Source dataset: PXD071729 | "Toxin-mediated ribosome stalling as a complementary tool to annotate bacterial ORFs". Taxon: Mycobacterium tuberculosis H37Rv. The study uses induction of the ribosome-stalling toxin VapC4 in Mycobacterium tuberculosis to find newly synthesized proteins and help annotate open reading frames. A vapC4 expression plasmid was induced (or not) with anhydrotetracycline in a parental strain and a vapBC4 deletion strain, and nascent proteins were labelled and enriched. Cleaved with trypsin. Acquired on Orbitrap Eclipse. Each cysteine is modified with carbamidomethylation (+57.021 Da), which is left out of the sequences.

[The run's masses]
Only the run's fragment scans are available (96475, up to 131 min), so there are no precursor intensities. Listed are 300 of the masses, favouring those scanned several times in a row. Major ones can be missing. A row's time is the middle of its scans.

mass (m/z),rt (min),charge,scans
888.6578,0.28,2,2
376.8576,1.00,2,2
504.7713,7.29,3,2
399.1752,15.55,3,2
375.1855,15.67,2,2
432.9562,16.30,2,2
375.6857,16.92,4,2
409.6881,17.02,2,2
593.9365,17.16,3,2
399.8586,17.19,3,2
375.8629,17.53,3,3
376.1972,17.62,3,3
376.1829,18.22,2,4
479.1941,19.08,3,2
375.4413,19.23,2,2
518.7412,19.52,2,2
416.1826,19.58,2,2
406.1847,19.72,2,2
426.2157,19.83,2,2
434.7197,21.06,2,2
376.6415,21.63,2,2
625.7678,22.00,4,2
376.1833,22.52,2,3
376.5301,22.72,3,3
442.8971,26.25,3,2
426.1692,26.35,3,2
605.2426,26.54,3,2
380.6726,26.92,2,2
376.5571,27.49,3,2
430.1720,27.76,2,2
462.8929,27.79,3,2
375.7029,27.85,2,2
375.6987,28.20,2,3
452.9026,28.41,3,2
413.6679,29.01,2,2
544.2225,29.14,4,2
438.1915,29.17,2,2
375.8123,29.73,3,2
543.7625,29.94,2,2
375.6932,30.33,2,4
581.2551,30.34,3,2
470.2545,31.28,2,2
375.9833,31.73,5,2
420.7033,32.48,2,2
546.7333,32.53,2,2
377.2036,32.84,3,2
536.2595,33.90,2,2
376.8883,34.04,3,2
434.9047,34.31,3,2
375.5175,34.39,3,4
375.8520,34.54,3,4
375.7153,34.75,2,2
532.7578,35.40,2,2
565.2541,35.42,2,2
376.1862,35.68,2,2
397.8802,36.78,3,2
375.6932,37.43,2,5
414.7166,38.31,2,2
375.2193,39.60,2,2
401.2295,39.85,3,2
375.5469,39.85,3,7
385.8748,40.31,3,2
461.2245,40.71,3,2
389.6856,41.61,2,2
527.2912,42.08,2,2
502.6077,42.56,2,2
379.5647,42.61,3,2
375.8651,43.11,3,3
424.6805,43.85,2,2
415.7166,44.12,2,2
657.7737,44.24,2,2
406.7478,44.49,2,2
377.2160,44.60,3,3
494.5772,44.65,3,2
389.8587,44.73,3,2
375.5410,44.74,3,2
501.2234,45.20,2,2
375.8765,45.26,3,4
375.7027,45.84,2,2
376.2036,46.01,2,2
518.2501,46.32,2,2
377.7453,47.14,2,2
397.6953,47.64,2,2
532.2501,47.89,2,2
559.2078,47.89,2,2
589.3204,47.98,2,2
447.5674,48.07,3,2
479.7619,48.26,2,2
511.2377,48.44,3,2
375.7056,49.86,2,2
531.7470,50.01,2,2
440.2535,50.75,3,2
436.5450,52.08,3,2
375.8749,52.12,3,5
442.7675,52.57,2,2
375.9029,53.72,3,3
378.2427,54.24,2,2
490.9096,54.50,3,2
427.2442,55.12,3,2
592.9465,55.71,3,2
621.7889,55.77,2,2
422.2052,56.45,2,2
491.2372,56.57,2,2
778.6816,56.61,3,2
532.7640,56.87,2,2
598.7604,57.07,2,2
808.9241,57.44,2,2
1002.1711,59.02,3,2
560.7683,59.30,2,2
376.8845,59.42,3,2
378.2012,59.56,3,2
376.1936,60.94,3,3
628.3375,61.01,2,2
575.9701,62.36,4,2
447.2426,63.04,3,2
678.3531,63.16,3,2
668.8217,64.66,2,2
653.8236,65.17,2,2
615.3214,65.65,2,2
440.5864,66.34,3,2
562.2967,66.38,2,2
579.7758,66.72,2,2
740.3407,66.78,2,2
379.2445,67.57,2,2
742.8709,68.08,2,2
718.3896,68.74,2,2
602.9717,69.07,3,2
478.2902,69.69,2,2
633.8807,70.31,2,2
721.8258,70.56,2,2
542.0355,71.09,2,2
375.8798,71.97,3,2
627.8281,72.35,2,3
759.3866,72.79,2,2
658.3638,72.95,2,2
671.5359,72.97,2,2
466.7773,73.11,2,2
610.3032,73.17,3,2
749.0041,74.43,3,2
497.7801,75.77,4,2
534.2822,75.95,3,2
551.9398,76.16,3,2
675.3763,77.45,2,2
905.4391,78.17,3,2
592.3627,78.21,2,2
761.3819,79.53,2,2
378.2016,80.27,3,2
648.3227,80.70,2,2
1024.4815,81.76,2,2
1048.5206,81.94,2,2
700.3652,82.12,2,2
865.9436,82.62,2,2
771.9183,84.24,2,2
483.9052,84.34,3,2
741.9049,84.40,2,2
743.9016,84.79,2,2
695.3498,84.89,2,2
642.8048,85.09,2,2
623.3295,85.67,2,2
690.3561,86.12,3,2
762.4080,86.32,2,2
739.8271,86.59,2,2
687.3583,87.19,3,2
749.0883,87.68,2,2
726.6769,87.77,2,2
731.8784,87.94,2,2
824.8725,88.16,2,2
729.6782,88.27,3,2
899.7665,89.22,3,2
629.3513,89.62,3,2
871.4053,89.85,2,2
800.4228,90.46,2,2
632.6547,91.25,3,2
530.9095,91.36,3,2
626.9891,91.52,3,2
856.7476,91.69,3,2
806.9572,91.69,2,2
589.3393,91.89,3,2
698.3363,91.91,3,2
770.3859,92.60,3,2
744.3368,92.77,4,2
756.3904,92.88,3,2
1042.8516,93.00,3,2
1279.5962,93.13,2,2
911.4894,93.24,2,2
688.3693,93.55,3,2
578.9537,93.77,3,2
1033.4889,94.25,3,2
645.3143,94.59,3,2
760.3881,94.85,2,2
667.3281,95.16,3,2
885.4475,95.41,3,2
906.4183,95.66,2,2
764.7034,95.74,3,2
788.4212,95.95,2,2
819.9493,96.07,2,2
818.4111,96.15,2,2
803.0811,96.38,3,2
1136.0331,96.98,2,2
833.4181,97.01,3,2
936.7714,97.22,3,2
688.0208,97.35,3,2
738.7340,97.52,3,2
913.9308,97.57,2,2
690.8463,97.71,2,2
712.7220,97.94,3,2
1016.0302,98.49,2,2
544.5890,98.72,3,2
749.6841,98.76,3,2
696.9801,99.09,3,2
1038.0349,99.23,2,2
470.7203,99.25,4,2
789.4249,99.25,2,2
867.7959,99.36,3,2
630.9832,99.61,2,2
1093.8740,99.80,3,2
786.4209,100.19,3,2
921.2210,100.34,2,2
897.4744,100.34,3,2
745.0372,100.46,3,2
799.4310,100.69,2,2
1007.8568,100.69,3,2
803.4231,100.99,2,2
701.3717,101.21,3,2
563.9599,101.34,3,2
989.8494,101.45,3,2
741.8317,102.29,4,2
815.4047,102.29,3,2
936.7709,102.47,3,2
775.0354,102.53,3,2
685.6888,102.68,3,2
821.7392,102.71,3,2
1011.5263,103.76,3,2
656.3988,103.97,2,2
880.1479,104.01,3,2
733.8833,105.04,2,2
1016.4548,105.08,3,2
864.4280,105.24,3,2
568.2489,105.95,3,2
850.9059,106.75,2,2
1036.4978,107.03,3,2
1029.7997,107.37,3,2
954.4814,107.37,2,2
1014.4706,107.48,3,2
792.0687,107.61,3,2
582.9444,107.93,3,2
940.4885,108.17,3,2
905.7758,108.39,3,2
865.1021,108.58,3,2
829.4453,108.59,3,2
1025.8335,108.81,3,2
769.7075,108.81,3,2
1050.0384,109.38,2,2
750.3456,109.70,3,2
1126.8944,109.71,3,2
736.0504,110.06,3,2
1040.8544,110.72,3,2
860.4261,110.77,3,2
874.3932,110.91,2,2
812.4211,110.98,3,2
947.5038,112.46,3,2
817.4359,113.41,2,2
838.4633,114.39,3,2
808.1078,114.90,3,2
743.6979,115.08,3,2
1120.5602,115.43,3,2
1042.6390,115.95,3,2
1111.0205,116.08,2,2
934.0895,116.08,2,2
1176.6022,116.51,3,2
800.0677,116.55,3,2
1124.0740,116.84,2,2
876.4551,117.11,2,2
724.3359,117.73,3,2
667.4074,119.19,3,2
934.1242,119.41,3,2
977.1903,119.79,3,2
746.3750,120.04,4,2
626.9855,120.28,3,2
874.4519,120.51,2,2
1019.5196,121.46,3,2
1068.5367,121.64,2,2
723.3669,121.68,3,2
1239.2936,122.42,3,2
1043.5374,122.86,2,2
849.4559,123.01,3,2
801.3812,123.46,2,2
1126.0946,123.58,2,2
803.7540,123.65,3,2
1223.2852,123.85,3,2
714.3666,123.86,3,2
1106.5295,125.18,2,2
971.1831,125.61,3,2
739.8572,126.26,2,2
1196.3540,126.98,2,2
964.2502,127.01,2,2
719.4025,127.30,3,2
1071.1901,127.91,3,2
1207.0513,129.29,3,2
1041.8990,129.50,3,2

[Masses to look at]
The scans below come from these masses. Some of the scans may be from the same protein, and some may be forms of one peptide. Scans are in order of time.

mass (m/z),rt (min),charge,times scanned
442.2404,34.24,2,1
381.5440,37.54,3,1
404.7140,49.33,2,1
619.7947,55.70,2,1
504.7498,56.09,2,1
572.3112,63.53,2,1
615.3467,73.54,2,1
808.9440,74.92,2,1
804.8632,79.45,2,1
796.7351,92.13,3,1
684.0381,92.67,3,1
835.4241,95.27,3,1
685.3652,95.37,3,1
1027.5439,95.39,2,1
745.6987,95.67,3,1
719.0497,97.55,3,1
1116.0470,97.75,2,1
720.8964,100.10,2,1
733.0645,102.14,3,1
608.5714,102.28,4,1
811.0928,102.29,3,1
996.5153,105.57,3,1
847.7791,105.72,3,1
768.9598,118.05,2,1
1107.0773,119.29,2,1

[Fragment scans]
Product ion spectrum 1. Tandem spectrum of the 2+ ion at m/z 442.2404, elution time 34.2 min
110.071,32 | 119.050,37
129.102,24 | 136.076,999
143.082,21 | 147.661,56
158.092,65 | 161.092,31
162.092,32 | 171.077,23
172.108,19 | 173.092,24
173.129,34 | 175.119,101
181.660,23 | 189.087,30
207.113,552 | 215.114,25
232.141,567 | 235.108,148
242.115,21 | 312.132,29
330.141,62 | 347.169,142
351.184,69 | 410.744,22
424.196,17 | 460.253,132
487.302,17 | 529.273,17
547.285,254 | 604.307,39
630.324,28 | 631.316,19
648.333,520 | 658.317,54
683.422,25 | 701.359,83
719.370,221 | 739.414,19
Rank 1: no confident match
Some peaks fit a peptide that may have been co-isolated: YATSIDGR (2+), giving y1 175.119, y2 232.141, b2 235.108, y3 347.169, y4 460.253, y5 547.285, y6 648.333, y7 719.370

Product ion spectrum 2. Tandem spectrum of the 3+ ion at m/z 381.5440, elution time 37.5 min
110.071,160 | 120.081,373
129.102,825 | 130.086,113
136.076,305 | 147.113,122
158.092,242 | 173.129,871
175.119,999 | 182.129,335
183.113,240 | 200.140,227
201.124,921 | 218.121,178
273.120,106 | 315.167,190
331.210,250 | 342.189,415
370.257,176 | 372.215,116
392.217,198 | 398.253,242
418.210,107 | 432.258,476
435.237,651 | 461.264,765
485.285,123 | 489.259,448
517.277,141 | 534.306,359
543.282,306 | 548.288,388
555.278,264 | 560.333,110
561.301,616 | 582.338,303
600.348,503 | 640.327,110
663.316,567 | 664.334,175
Rank 1: DLAKDPATGVR (firm, 99%)
Annotation:
y1	175.119
a2	201.124
y6	600.348
y4	432.258
b5	543.282
y6-H2O	582.338
y3	331.210
y1-NH3	158.092
int. AKD	315.167
y5-H2O	485.285
b6	640.327

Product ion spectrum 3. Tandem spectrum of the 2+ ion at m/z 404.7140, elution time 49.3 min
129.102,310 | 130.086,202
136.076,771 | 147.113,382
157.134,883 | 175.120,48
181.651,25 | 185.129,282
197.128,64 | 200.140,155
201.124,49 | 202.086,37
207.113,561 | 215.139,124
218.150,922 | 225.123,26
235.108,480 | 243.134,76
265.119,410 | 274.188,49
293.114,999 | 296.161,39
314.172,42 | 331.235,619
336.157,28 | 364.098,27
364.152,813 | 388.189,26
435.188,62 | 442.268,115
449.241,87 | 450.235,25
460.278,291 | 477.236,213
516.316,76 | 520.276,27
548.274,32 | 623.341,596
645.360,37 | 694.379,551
Rank 1: YAQLADK (tentative, 60%); or YAQLDAK (speculative, 25%); or another sequence or form (speculative, 15%)
Annotation for the first candidate:
imm. Y	136.076
a2	207.113
b2	235.108
y1	147.113
y1-H2O	129.102
y1-NH3	130.086
y6-H2O++	314.172
y6	645.360
Likely co-fragmented peptide: LAYEIAK (2+), giving b2 185.129, y2 218.150, y3 331.235, y4 460.278, b4 477.236, y5 623.341, y6 694.379

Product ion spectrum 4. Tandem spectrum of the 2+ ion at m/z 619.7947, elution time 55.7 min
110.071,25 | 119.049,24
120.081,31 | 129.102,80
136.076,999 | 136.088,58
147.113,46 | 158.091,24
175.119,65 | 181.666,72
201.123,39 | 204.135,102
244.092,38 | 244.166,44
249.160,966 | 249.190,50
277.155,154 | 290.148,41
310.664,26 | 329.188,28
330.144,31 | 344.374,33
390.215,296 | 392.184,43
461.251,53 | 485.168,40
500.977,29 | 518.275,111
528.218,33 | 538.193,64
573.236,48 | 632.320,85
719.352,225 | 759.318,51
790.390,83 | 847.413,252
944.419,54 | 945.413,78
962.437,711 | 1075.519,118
Rank 1: YLDGASNGAWGK (firm, 99%)
Annotation:
imm. Y	136.076
a2	249.160
y10	962.437
y3	390.215
y9	847.413
y7	719.352
b2	277.155
y11	1075.519
y5	518.275
y2	204.135
y6	632.320
y8	790.390
y1-H2O	129.102
y10-NH3	945.413
y10-H2O	944.419
y4	461.251
y1	147.113
b3	392.184
int. DGA	244.092
int. GASN	330.144

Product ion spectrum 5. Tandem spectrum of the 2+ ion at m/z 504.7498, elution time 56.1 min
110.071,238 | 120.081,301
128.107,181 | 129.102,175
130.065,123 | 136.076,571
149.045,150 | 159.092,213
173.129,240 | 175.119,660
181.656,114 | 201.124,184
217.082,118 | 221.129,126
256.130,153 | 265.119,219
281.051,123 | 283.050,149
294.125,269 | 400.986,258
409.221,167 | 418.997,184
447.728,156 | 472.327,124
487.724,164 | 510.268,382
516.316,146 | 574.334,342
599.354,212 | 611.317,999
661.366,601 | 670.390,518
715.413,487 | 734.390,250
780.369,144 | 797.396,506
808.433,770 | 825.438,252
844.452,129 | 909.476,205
Rank 1: NPWTTAYR (firm, 99%)
Annotation:
y5	611.317
y1	175.119
imm. Y	136.076
y6	797.396
y4	510.268
imm. W	159.092
y3	409.221
y7++	447.728
y6-NH3	780.369
Likely co-fragmented peptide: VTFSGTQLR (2+), giving b2 201.124, y5 574.334, y6 661.366, y7 808.433, y8 909.476

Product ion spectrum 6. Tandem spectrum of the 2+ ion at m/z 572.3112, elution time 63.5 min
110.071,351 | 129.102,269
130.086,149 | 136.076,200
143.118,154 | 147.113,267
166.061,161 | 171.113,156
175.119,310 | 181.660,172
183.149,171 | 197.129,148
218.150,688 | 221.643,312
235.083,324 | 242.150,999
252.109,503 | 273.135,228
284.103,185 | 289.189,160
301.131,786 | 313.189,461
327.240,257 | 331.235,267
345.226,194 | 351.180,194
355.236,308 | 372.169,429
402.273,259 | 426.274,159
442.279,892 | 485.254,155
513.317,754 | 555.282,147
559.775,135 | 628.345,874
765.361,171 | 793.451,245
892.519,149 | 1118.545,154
Rank 1: NHVLDYLAAK (firm, 99%)
Annotation:
y2	218.150
b2	252.109
imm. H	110.071
b2-NH3	235.083
y1-H2O	129.102
y1	147.113
y4	402.273
y7	793.451
imm. Y	136.076
b3	351.180
y3	289.189
y8	892.519
y1-NH3	130.086
Likely co-fragmented peptide: YHALVQGHPDPSSGTIDAPIGR (4+), giving y1 175.119, b2 301.131, y3 345.226, b3 372.169, y4 442.279, b4 485.254, y5 513.317, y6 628.345, b10 1118.545

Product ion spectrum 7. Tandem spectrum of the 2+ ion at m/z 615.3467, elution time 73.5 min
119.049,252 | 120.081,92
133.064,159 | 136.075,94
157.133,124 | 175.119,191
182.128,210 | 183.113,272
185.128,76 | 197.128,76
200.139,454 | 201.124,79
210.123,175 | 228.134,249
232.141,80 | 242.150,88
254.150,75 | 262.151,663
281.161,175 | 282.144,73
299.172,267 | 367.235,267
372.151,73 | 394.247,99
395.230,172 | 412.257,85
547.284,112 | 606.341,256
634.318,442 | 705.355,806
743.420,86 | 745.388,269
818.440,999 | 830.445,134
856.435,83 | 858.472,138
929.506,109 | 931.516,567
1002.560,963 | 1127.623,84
Rank 1: QVAILASGLDSR (firm, 99%)
Annotation:
y8	818.440
y10	1002.560
y7	705.355
y2	262.151
y9	931.516
a2	200.139
y6	634.318
b3	299.172
p-H2O++	606.341
b2	228.134
y1	175.119
b3-H2O	281.161
b2-H2O	210.123
b4-NH3	395.230
int. AI-CO	157.133
y5	547.284
b4-H2O	394.247
b4	412.257
int. AI	185.128
b3-NH3	282.144

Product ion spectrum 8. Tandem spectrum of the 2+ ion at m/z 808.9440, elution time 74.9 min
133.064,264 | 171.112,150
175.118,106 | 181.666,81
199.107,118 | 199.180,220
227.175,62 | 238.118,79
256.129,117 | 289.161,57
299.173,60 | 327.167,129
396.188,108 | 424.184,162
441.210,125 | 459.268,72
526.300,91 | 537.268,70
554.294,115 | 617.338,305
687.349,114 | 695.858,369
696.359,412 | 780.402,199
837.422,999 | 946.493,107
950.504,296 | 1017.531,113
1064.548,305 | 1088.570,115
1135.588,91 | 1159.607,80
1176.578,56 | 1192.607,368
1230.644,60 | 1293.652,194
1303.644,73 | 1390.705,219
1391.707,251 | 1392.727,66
Rank 1: LLPTGANLGYGTAVNR (firm, 99%)
Annotation:
y8	837.422
y14++ M+1	696.359
y14++	695.858
y12	1192.607
y6	617.338
y10	1064.548
y9	950.504
y14 M+1	1391.707
a2	199.180
y14	1390.705
y7	780.402
y13	1293.652
int. LG	171.112
int. PTGA	327.167
int. PTGAN	441.210
int. PT	199.107
int. PTG	256.129
int. PTGANL	554.294
y14-NH3++	687.349
y1	175.118
y11	1135.588
int. PTG-H2O	238.118
y4	459.268
b2	227.175
int. ANL	299.173
y2	289.161
Likely co-fragmented peptide: SATQAAAATAESALGAAR (2+), giving y10 946.493, y11 1017.531, y12 1088.570, y13 1159.607, y14 1230.644

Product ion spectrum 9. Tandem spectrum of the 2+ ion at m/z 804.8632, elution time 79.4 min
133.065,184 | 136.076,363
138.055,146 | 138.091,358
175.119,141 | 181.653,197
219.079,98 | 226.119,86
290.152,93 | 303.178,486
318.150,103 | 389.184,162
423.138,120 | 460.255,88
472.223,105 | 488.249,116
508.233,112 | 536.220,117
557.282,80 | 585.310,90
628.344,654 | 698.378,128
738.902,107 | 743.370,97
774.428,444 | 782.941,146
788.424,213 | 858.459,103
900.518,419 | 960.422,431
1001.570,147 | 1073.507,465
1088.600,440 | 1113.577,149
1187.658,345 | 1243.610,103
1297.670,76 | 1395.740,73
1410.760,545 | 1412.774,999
Rank 1: AM(+15.99)M(+15.99)GILGCDPLDQR (firm, 99%)
Annotation:
y5	628.344
y2	303.178
y9	1073.507
y8	960.422
y1	175.119
b4	423.138
b5	536.220
b5-CH4SO	472.223
y11	1243.610
int. M(+15.99)GI	318.150
b2	219.079
y6	743.370
b6-CH4SO	585.310

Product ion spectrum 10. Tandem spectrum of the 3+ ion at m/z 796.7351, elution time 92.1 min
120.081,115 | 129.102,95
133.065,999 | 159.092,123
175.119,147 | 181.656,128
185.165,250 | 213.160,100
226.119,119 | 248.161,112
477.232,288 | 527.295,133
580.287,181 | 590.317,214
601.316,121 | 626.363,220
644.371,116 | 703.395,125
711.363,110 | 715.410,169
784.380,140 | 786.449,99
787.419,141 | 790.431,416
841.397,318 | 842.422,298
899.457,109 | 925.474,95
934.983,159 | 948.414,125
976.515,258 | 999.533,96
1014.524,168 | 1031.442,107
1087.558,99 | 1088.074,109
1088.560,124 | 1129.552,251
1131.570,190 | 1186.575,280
Rank 1: RAGIEVTDTADGPQWSLLGGDTK at M+1 (firm, 99%)
Annotation:
y8	790.431
y5	477.232
b12	1186.575
y9	976.515
b11	1129.552
b6	626.363
y6	590.317
b10	1014.524
b5	527.295
y7	703.395
imm. W	159.092
y11++	601.316
int. PQ	226.119
y2	248.161
b9-H2O	925.474
y1-H2O	129.102

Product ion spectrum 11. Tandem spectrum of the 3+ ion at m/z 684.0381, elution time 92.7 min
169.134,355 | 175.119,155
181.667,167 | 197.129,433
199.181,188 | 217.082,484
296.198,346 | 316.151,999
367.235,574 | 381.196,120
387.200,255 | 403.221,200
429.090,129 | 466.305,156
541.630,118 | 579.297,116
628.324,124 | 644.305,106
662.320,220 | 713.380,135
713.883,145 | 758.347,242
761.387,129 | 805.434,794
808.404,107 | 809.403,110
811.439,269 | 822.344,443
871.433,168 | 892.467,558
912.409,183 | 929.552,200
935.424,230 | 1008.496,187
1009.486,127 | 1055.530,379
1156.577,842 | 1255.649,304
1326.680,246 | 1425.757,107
Rank 1: TDVLPVVAVTYSPGPHLER (firm, 99%)
Annotation:
b3	316.151
y10	1156.577
y7	805.434
int. PVVA	367.235
y8	892.467
b2	217.082
int. PV	197.129
y9	1055.530
int. PV-CO	169.134
int. PVV	296.198
y11	1255.649
y15++	811.439
y12	1326.680
y7++	403.221
int. PVVAV	466.305
y1	175.119
y13++ M+1	713.883
y13++	713.380
y11++	628.324
y13	1425.757

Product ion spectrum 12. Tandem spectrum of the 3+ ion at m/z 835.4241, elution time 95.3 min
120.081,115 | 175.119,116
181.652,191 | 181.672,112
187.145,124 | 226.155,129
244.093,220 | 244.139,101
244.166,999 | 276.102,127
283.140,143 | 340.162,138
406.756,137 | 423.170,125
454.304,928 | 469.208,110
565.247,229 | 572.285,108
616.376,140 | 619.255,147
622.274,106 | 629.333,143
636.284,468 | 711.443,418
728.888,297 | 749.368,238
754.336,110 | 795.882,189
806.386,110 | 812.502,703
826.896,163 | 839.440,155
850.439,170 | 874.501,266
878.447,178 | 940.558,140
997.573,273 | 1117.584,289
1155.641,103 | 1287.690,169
Rank 1: AFM(+15.99)QAAIGPGQEGLDQYGSIPLPK (good, 90%)
Annotation:
y2	244.166
y4	454.304
b6	636.284
y7	711.443
y10	1117.584
y8	874.501
b7	749.368
b5	565.247
y17++	878.447
y12	1287.690
b9-CH4SO	839.440
b6-NH3	619.255
int. PGQ	283.140
int. GPGQ	340.162
y2-H2O	226.155
int. M(+15.99)Q	276.102
int. FM(+15.99)Q	423.170
imm. F	120.081
int. PGQEG	469.208
b8	806.386
b6-CH4SO	572.285
Likely co-fragmented peptide: GADMVFVTAGEGGGTGTGGAPVVASIAR (3+), giving y1 175.119, b3 244.093, y6 616.376, y8 812.502, y10 940.558

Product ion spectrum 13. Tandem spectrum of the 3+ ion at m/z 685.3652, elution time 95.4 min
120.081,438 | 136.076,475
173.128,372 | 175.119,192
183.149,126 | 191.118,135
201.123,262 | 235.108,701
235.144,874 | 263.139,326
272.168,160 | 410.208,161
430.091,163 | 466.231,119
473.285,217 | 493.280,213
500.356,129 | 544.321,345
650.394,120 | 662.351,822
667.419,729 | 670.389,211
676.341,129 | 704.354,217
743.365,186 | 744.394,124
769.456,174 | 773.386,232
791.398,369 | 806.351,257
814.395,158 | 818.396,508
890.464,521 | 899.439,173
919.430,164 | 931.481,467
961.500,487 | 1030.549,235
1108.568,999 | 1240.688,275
Rank 1: SLAEAAEAAPIVINCAGLGAR (firm, 99%)
Annotation:
y8	818.396
y9	931.481
a2	173.128
y6	544.321
y12	1240.688
b2	201.123
y10	1030.549
y5	473.285
y7	704.354
y1	175.119
b8	743.365
b9	814.395

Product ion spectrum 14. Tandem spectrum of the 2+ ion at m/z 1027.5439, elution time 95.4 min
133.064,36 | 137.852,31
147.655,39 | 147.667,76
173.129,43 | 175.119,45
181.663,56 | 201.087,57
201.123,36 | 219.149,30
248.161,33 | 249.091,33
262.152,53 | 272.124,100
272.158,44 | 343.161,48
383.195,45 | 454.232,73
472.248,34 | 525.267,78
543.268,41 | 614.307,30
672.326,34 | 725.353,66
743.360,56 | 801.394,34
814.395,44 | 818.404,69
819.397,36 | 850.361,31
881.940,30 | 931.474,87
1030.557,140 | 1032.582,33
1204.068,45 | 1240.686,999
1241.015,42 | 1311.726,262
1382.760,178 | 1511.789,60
Same neutral mass as scan 13, in a different charge state and at about the same time. Shared peaks include scan 13's b2, b8, b9, y1, y8, y9, y10 and y12.
Rank 1: SLAEAAEAAPIVINCAGLGAR (firm, 99%)
Annotation:
y12	1240.686
y13	1311.726
y14	1382.760
y10	1030.557
int. AEA	272.124
y9	931.474
b6-H2O	525.267
b5-H2O	454.232
y8	818.404
b8-H2O	725.353
y15	1511.789
int. AE	201.087
b8	743.360
int. AEAA	343.161
y1	175.119
b4-H2O	383.195
b3	272.158
b9	814.395
a2	173.129
b6	543.268
b2	201.123
b5	472.248
b7	672.326

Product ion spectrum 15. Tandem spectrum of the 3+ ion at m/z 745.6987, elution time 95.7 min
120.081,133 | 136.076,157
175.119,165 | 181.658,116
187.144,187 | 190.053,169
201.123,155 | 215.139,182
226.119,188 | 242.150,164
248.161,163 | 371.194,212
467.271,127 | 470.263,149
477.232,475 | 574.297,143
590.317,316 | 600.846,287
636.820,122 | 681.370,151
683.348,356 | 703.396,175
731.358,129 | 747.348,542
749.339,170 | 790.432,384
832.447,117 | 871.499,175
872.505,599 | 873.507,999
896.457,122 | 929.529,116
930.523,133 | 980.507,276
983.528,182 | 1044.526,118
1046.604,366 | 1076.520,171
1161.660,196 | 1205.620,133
Rank 1: AGIEVTDTADGPQW(+3.99)SLLGGDTK (tentative, 40%); or another sequence or form (tentative, 60%)
Annotation:
y5	477.232
y8	790.432
y6	590.317
y9	980.507
b4	371.194
y7	703.396
b3	242.150
y2	248.161
b5	470.263
y11	1205.620

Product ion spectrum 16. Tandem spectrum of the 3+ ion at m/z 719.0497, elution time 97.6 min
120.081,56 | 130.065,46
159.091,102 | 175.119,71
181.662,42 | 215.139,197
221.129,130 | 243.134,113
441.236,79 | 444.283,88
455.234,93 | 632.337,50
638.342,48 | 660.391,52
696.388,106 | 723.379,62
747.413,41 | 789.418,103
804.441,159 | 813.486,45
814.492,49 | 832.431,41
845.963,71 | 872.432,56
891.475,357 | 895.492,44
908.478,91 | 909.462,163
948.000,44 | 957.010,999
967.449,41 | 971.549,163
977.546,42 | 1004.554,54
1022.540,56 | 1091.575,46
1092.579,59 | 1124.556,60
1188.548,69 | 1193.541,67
Rank 1: LEPSERPVGWLSGSCLLVR (good, 90%)
Annotation:
y17++	957.010
y8	891.475
a2	215.139
y7	804.441
b2	243.134
imm. W	159.091
b8	908.478
y1	175.119
y9	1004.554
y5	660.391
y17+++	638.342
y17-H2O++	948.000
y6	747.413

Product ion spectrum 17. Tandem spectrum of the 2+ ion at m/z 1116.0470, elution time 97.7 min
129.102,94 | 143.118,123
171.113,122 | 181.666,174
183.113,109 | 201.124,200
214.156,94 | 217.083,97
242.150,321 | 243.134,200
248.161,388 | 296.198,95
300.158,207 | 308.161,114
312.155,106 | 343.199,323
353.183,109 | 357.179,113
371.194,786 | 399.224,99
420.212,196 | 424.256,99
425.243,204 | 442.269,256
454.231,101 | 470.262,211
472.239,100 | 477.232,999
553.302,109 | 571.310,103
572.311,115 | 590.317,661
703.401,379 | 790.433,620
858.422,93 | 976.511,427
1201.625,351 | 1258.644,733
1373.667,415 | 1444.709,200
Rank 1: AGIEVTDTADGPQWSLLGGDTK (firm, 99%)
Annotation:
y5	477.232
b4	371.194
y12	1258.644
y6	590.317
y8	790.433
y9	976.511
y13	1373.667
y2	248.161
y7	703.401
y11	1201.625
a4	343.199
b3	242.150
a5	442.269
b5	470.262
int. GIE	300.158
int. IE	243.134
y14	1444.709
int. VT	201.124
y4	420.212
int. GI-CO	143.118
int. GI	171.113
y6-H2O	572.311
int. VT-H2O	183.113
b4-H2O	353.183
b6-H2O	553.302
b6	571.310
int. GIEV	399.224
int. TD	217.083
a3	214.156
y1-H2O	129.102
b9	858.422

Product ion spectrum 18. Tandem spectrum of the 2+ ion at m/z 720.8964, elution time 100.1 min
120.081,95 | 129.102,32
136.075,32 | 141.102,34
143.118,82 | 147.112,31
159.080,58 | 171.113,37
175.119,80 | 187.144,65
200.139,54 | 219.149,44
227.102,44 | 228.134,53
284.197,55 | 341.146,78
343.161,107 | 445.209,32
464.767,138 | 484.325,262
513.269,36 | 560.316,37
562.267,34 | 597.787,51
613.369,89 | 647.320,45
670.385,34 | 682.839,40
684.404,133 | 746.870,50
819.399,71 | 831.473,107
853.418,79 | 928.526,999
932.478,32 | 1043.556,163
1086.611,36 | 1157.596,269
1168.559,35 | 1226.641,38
Rank 1: GLINDPFAEPLVR (firm, 99%)
Annotation:
y8	928.526
y10	1157.596
y4	484.325
y9	1043.556
y8++	464.767
y6	684.404
int. IND	343.161
y7	831.473
imm. F	120.081
y5	613.369
a2	143.118
y1	175.119
b3	284.197
int. IN-CO	200.139
int. IN	228.134
int. EP	227.102
b2	171.113
b5	513.269
int. PFAE	445.209

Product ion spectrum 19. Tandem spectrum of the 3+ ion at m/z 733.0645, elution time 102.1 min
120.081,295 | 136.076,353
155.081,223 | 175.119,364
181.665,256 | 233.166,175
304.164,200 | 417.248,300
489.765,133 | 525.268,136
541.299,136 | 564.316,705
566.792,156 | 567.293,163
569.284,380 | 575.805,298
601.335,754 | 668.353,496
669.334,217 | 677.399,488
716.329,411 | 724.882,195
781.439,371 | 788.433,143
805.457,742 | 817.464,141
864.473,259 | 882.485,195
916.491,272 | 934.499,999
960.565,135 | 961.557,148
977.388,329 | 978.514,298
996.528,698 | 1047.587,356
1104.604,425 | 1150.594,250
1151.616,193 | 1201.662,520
Rank 1: FGQHVVLTNPGLEQLFIER (firm, 99%)
Annotation:
y7	934.499
y10++	601.335
y6	805.457
y4	564.316
b9	996.528
y10	1201.662
b6	668.353
y5	677.399
y9	1104.604
b5	569.284
b7	781.439
y1	175.119
y8	1047.587
y3	417.248
b11++	575.805
b9-H2O	978.514
imm. F	120.081
y7-H2O	916.491
b11	1150.594
int. PG	155.081
y2	304.164
b8	882.485
b11-NH3++	567.293
b11-H2O++	566.792
y6-NH3	788.433
int. PGLEQ	525.268
b9-H2O++	489.765

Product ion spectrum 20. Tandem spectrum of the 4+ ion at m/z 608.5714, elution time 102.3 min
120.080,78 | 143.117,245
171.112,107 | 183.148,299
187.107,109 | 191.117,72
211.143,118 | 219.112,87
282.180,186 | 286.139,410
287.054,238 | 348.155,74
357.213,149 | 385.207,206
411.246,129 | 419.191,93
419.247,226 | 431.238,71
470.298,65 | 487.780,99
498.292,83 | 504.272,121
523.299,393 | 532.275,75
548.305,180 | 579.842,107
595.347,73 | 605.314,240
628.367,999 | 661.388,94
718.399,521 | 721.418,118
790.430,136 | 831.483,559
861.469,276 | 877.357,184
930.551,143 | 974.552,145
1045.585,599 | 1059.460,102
Rank 1: FAEALDDDLSVPIALAEIHHVR (firm, 99%)
Annotation:
y11++	628.367
y9	1045.585
y9++	523.299
int. PI-CO	183.148
y7	861.469
y11+++	419.247
int. PIA	282.180
b8	877.357
y4	548.305
y8	974.552
y6	790.430
y3	411.246
y13++	721.418
int. PI	211.143
int. SV	187.107
y10++	579.842
b10-H2O	1059.460
y8++	487.780
y5	661.388
b4	419.191
b2	219.112
imm. F	120.080
b5	532.275
b3	348.155
int. PIALAE	595.347
a2	191.117
y7++	431.238
Likely co-fragmented peptide: GLDVLLTDLEK (2+), giving b2 171.112, b3 286.139, b4 385.207, b5 498.292, y5 605.314, y6 718.399, y7 831.483, y8 930.551

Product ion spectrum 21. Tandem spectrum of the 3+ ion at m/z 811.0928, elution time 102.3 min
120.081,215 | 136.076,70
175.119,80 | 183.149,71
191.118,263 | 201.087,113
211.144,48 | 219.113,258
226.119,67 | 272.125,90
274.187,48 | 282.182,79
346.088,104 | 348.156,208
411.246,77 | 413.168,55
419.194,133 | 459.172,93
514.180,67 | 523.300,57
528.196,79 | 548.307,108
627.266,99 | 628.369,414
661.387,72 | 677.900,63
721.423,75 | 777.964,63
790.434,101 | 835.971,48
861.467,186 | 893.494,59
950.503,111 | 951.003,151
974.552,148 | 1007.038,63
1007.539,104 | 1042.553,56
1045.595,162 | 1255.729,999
Same neutral mass as scan 20, in a different charge state and at about the same time. Shared peaks include scan 20's y5, y6, y7, y8, y9, y9++, y11++ and y13++.
Rank 1: FAEALDDDLSVPIALAEIHHVR (firm, 99%)
Annotation:
y11	1255.729
y11++	628.369
a2	191.118
b2	219.113
imm. F	120.081
b3	348.156
y7	861.467
y9	1045.595
y17++ M+1	951.003
y8	974.552
b4	419.194
int. AE	201.087
y17++	950.503
y4	548.307
y18++ M+1	1007.539
int. DDD	346.088
y6	790.434
int. LDDD	459.172
int. AEA	272.125
y1	175.119
int. PIA	282.182
y3	411.246
y13++	721.423
y5	661.387
int. PI-CO	183.149
y12++	677.900
y14++	777.964
y18++	1007.038
y9++	523.300
y19++	1042.553
y2	274.187
int. PI	211.144

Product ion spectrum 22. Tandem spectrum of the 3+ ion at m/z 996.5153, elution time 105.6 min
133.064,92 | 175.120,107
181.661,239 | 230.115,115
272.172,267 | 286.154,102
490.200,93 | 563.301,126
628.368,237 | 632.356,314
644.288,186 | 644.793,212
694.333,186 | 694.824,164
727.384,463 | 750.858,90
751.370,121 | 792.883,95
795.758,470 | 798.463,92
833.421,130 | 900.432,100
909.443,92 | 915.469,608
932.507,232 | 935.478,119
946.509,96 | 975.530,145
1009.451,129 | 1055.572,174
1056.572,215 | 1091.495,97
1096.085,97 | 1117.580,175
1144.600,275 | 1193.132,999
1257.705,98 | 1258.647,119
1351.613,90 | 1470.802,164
Rank 1: IETGAMPPGLELIPDVRPADPADVPGGFR (good, 90%)
Annotation:
y23++	1193.132
y9	915.469
y14++	727.384
y6	632.356
y22++	1144.600
y16++	833.421
y24++	1258.647
int. TGA	230.115
y1	175.120
y21++	1096.085
y18++	946.509

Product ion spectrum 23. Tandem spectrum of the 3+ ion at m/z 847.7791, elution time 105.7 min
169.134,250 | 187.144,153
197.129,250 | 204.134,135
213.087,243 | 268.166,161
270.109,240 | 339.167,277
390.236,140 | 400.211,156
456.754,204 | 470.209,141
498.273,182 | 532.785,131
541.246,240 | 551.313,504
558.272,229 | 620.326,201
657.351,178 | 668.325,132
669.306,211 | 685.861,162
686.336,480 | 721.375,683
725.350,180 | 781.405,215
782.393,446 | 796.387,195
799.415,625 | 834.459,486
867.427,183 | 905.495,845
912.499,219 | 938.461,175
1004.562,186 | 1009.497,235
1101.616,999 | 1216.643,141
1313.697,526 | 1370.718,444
Rank 1: QLNMAQIITSAGPDPVAITTESVGK (firm, 99%)
Annotation:
y11	1101.616
y9	905.495
y7	721.375
b7	799.415
y13	1313.697
y11++	551.313
y8	834.459
b6	686.336
b7-NH3	782.393
y14	1370.718
b3-NH3	339.167
int. PV-CO	169.134
int. PV	197.129
int. PD	213.087
int. GPD	270.109
b5-NH3	541.246
b5	558.272
b8	912.499
b7-H2O	781.405
b6-NH3	669.306
y6	620.326
y10	1004.562
y13++	657.351
y14++	685.861
int. PVA	268.166
b4-NH3	470.209
y12	1216.643
y4	390.236
y2	204.134
b6-H2O	668.325

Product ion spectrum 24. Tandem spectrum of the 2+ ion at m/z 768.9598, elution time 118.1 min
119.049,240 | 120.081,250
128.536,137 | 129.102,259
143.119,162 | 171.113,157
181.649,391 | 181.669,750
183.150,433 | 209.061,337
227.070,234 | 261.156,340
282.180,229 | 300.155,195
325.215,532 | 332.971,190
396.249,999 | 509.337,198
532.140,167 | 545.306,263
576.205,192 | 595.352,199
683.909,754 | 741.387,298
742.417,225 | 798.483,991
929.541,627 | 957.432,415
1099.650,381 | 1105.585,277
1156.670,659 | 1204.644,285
Rank 1: VAPLGGISALLDIAAR (good, 90%)
Annotation:
y14++	683.909
y12	1156.670
y9	929.541
y11	1099.650
y5	545.306
int. APL	282.180
int. DIA	300.155
a2	143.119
b2	171.113

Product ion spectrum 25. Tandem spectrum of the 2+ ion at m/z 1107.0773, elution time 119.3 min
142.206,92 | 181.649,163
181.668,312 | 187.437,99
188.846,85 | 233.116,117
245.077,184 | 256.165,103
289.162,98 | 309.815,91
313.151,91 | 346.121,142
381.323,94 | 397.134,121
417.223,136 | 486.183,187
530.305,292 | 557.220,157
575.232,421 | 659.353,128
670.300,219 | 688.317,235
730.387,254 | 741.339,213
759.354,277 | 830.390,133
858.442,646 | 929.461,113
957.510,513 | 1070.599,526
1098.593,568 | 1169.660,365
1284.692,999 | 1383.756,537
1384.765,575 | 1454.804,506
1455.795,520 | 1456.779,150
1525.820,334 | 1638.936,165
Rank 1: DETSAALAAVDVLVQAELQNR (firm, 99%)
Annotation:
y11	1284.692
y7	858.442
y12 M+1	1384.765
y12	1383.756
y9	1070.599
y13 M+1	1455.795
y8	957.510
y13	1454.804
b6	575.232
y10	1169.660
y14	1525.820
y4	530.305
b8	759.354
y6	730.387
b7	688.317
b7-H2O	670.300
b8-H2O	741.339
b5-H2O	486.183
b2	245.077
y15	1638.936
b6-H2O	557.220
b3	346.121
y3	417.223
b9	830.390
y5	659.353
b10	929.461
int. AAL	256.165
y2	289.162

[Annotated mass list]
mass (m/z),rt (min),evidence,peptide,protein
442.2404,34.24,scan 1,not assigned,-
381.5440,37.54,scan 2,DLAKDPATGVR,dao
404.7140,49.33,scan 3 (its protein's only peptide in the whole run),YAQLADK (uncertain),"Rv1490, if the peptide is right (rests on one peptide)"
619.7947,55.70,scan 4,YLDGASNGAWGK,pstS2
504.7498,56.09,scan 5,NPWTTAYR,wbbL
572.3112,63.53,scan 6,NHVLDYLAAK,Rv1729c
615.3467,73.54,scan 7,QVAILASGLDSR,Rv1729c
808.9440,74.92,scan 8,LLPTGANLGYGTAVNR,wbbL
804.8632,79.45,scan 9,AM(+15.99)M(+15.99)GILGCDPLDQR,cysS
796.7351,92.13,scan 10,RAGIEVTDTADGPQWSLLGGDTK at M+1,cysS
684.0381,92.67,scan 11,TDVLPVVAVTYSPGPHLER,wbbL
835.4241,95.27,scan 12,AFM(+15.99)QAAIGPGQEGLDQYGSIPLPK,pstS2
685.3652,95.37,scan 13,SLAEAAEAAPIVINCAGLGAR,dao
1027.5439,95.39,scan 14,SLAEAAEAAPIVINCAGLGAR,dao
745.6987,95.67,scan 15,AGIEVTDTADGPQW(+3.99)SLLGGDTK (only a guess),"cysS, if the peptide is right"
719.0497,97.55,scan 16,LEPSERPVGWLSGSCLLVR,wbbL
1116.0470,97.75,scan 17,AGIEVTDTADGPQWSLLGGDTK,cysS
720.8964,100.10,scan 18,GLINDPFAEPLVR,Rv1729c
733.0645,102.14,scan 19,FGQHVVLTNPGLEQLFIER,dao
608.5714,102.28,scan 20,FAEALDDDLSVPIALAEIHHVR,cysS
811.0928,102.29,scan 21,FAEALDDDLSVPIALAEIHHVR,cysS
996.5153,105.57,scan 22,IETGAMPPGLELIPDVRPADPADVPGGFR,dao
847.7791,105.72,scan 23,QLNMAQIITSAGPDPVAITTESVGK,pstS2
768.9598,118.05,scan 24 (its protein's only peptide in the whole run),VAPLGGISALLDIAAR,menC (rests on one peptide)
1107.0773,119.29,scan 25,DETSAALAAVDVLVQAELQNR,cysS

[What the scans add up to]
- Scans 2, 13, 14, 19 and 22: 4 peptides of D-amino-acid oxidase (dao, P9WP27). These scans cover residues 75-85, 96-124, 161-181 and 193-211 of its 320 residues.
- Scans 4, 12 and 23: 3 peptides of Phosphate-binding protein PstS 2 (pstS2, P9WGT9). These scans cover residues 200-211, 254-278 and 333-356 of its 370 residues.
- Scans 5, 8, 11 and 16: 4 peptides of N-acetylglucosaminyl-diphospho-decaprenol L-rhamnosyltransferase (wbbL, P9WMY3). These scans cover residues 2-20, 59-74, 162-169 and 173-191 of its 307 residues.
- Scans 6, 7 and 18: 3 peptides of Putative S-adenosyl-L-methionine-dependent methyltransferase Rv1729c (Rv1729c, P9WFH9). These scans cover residues 35-47, 103-114 and 254-263 of its 312 residues.
- Scans 9, 10, 17, 20, 21 and 25: 5 peptides of Cysteine--tRNA ligase (cysS, P9WFW1). These scans cover residues 343-364, 388-401, 406-426 and 447-469 of its 469 residues. Scan 15 may belong here too.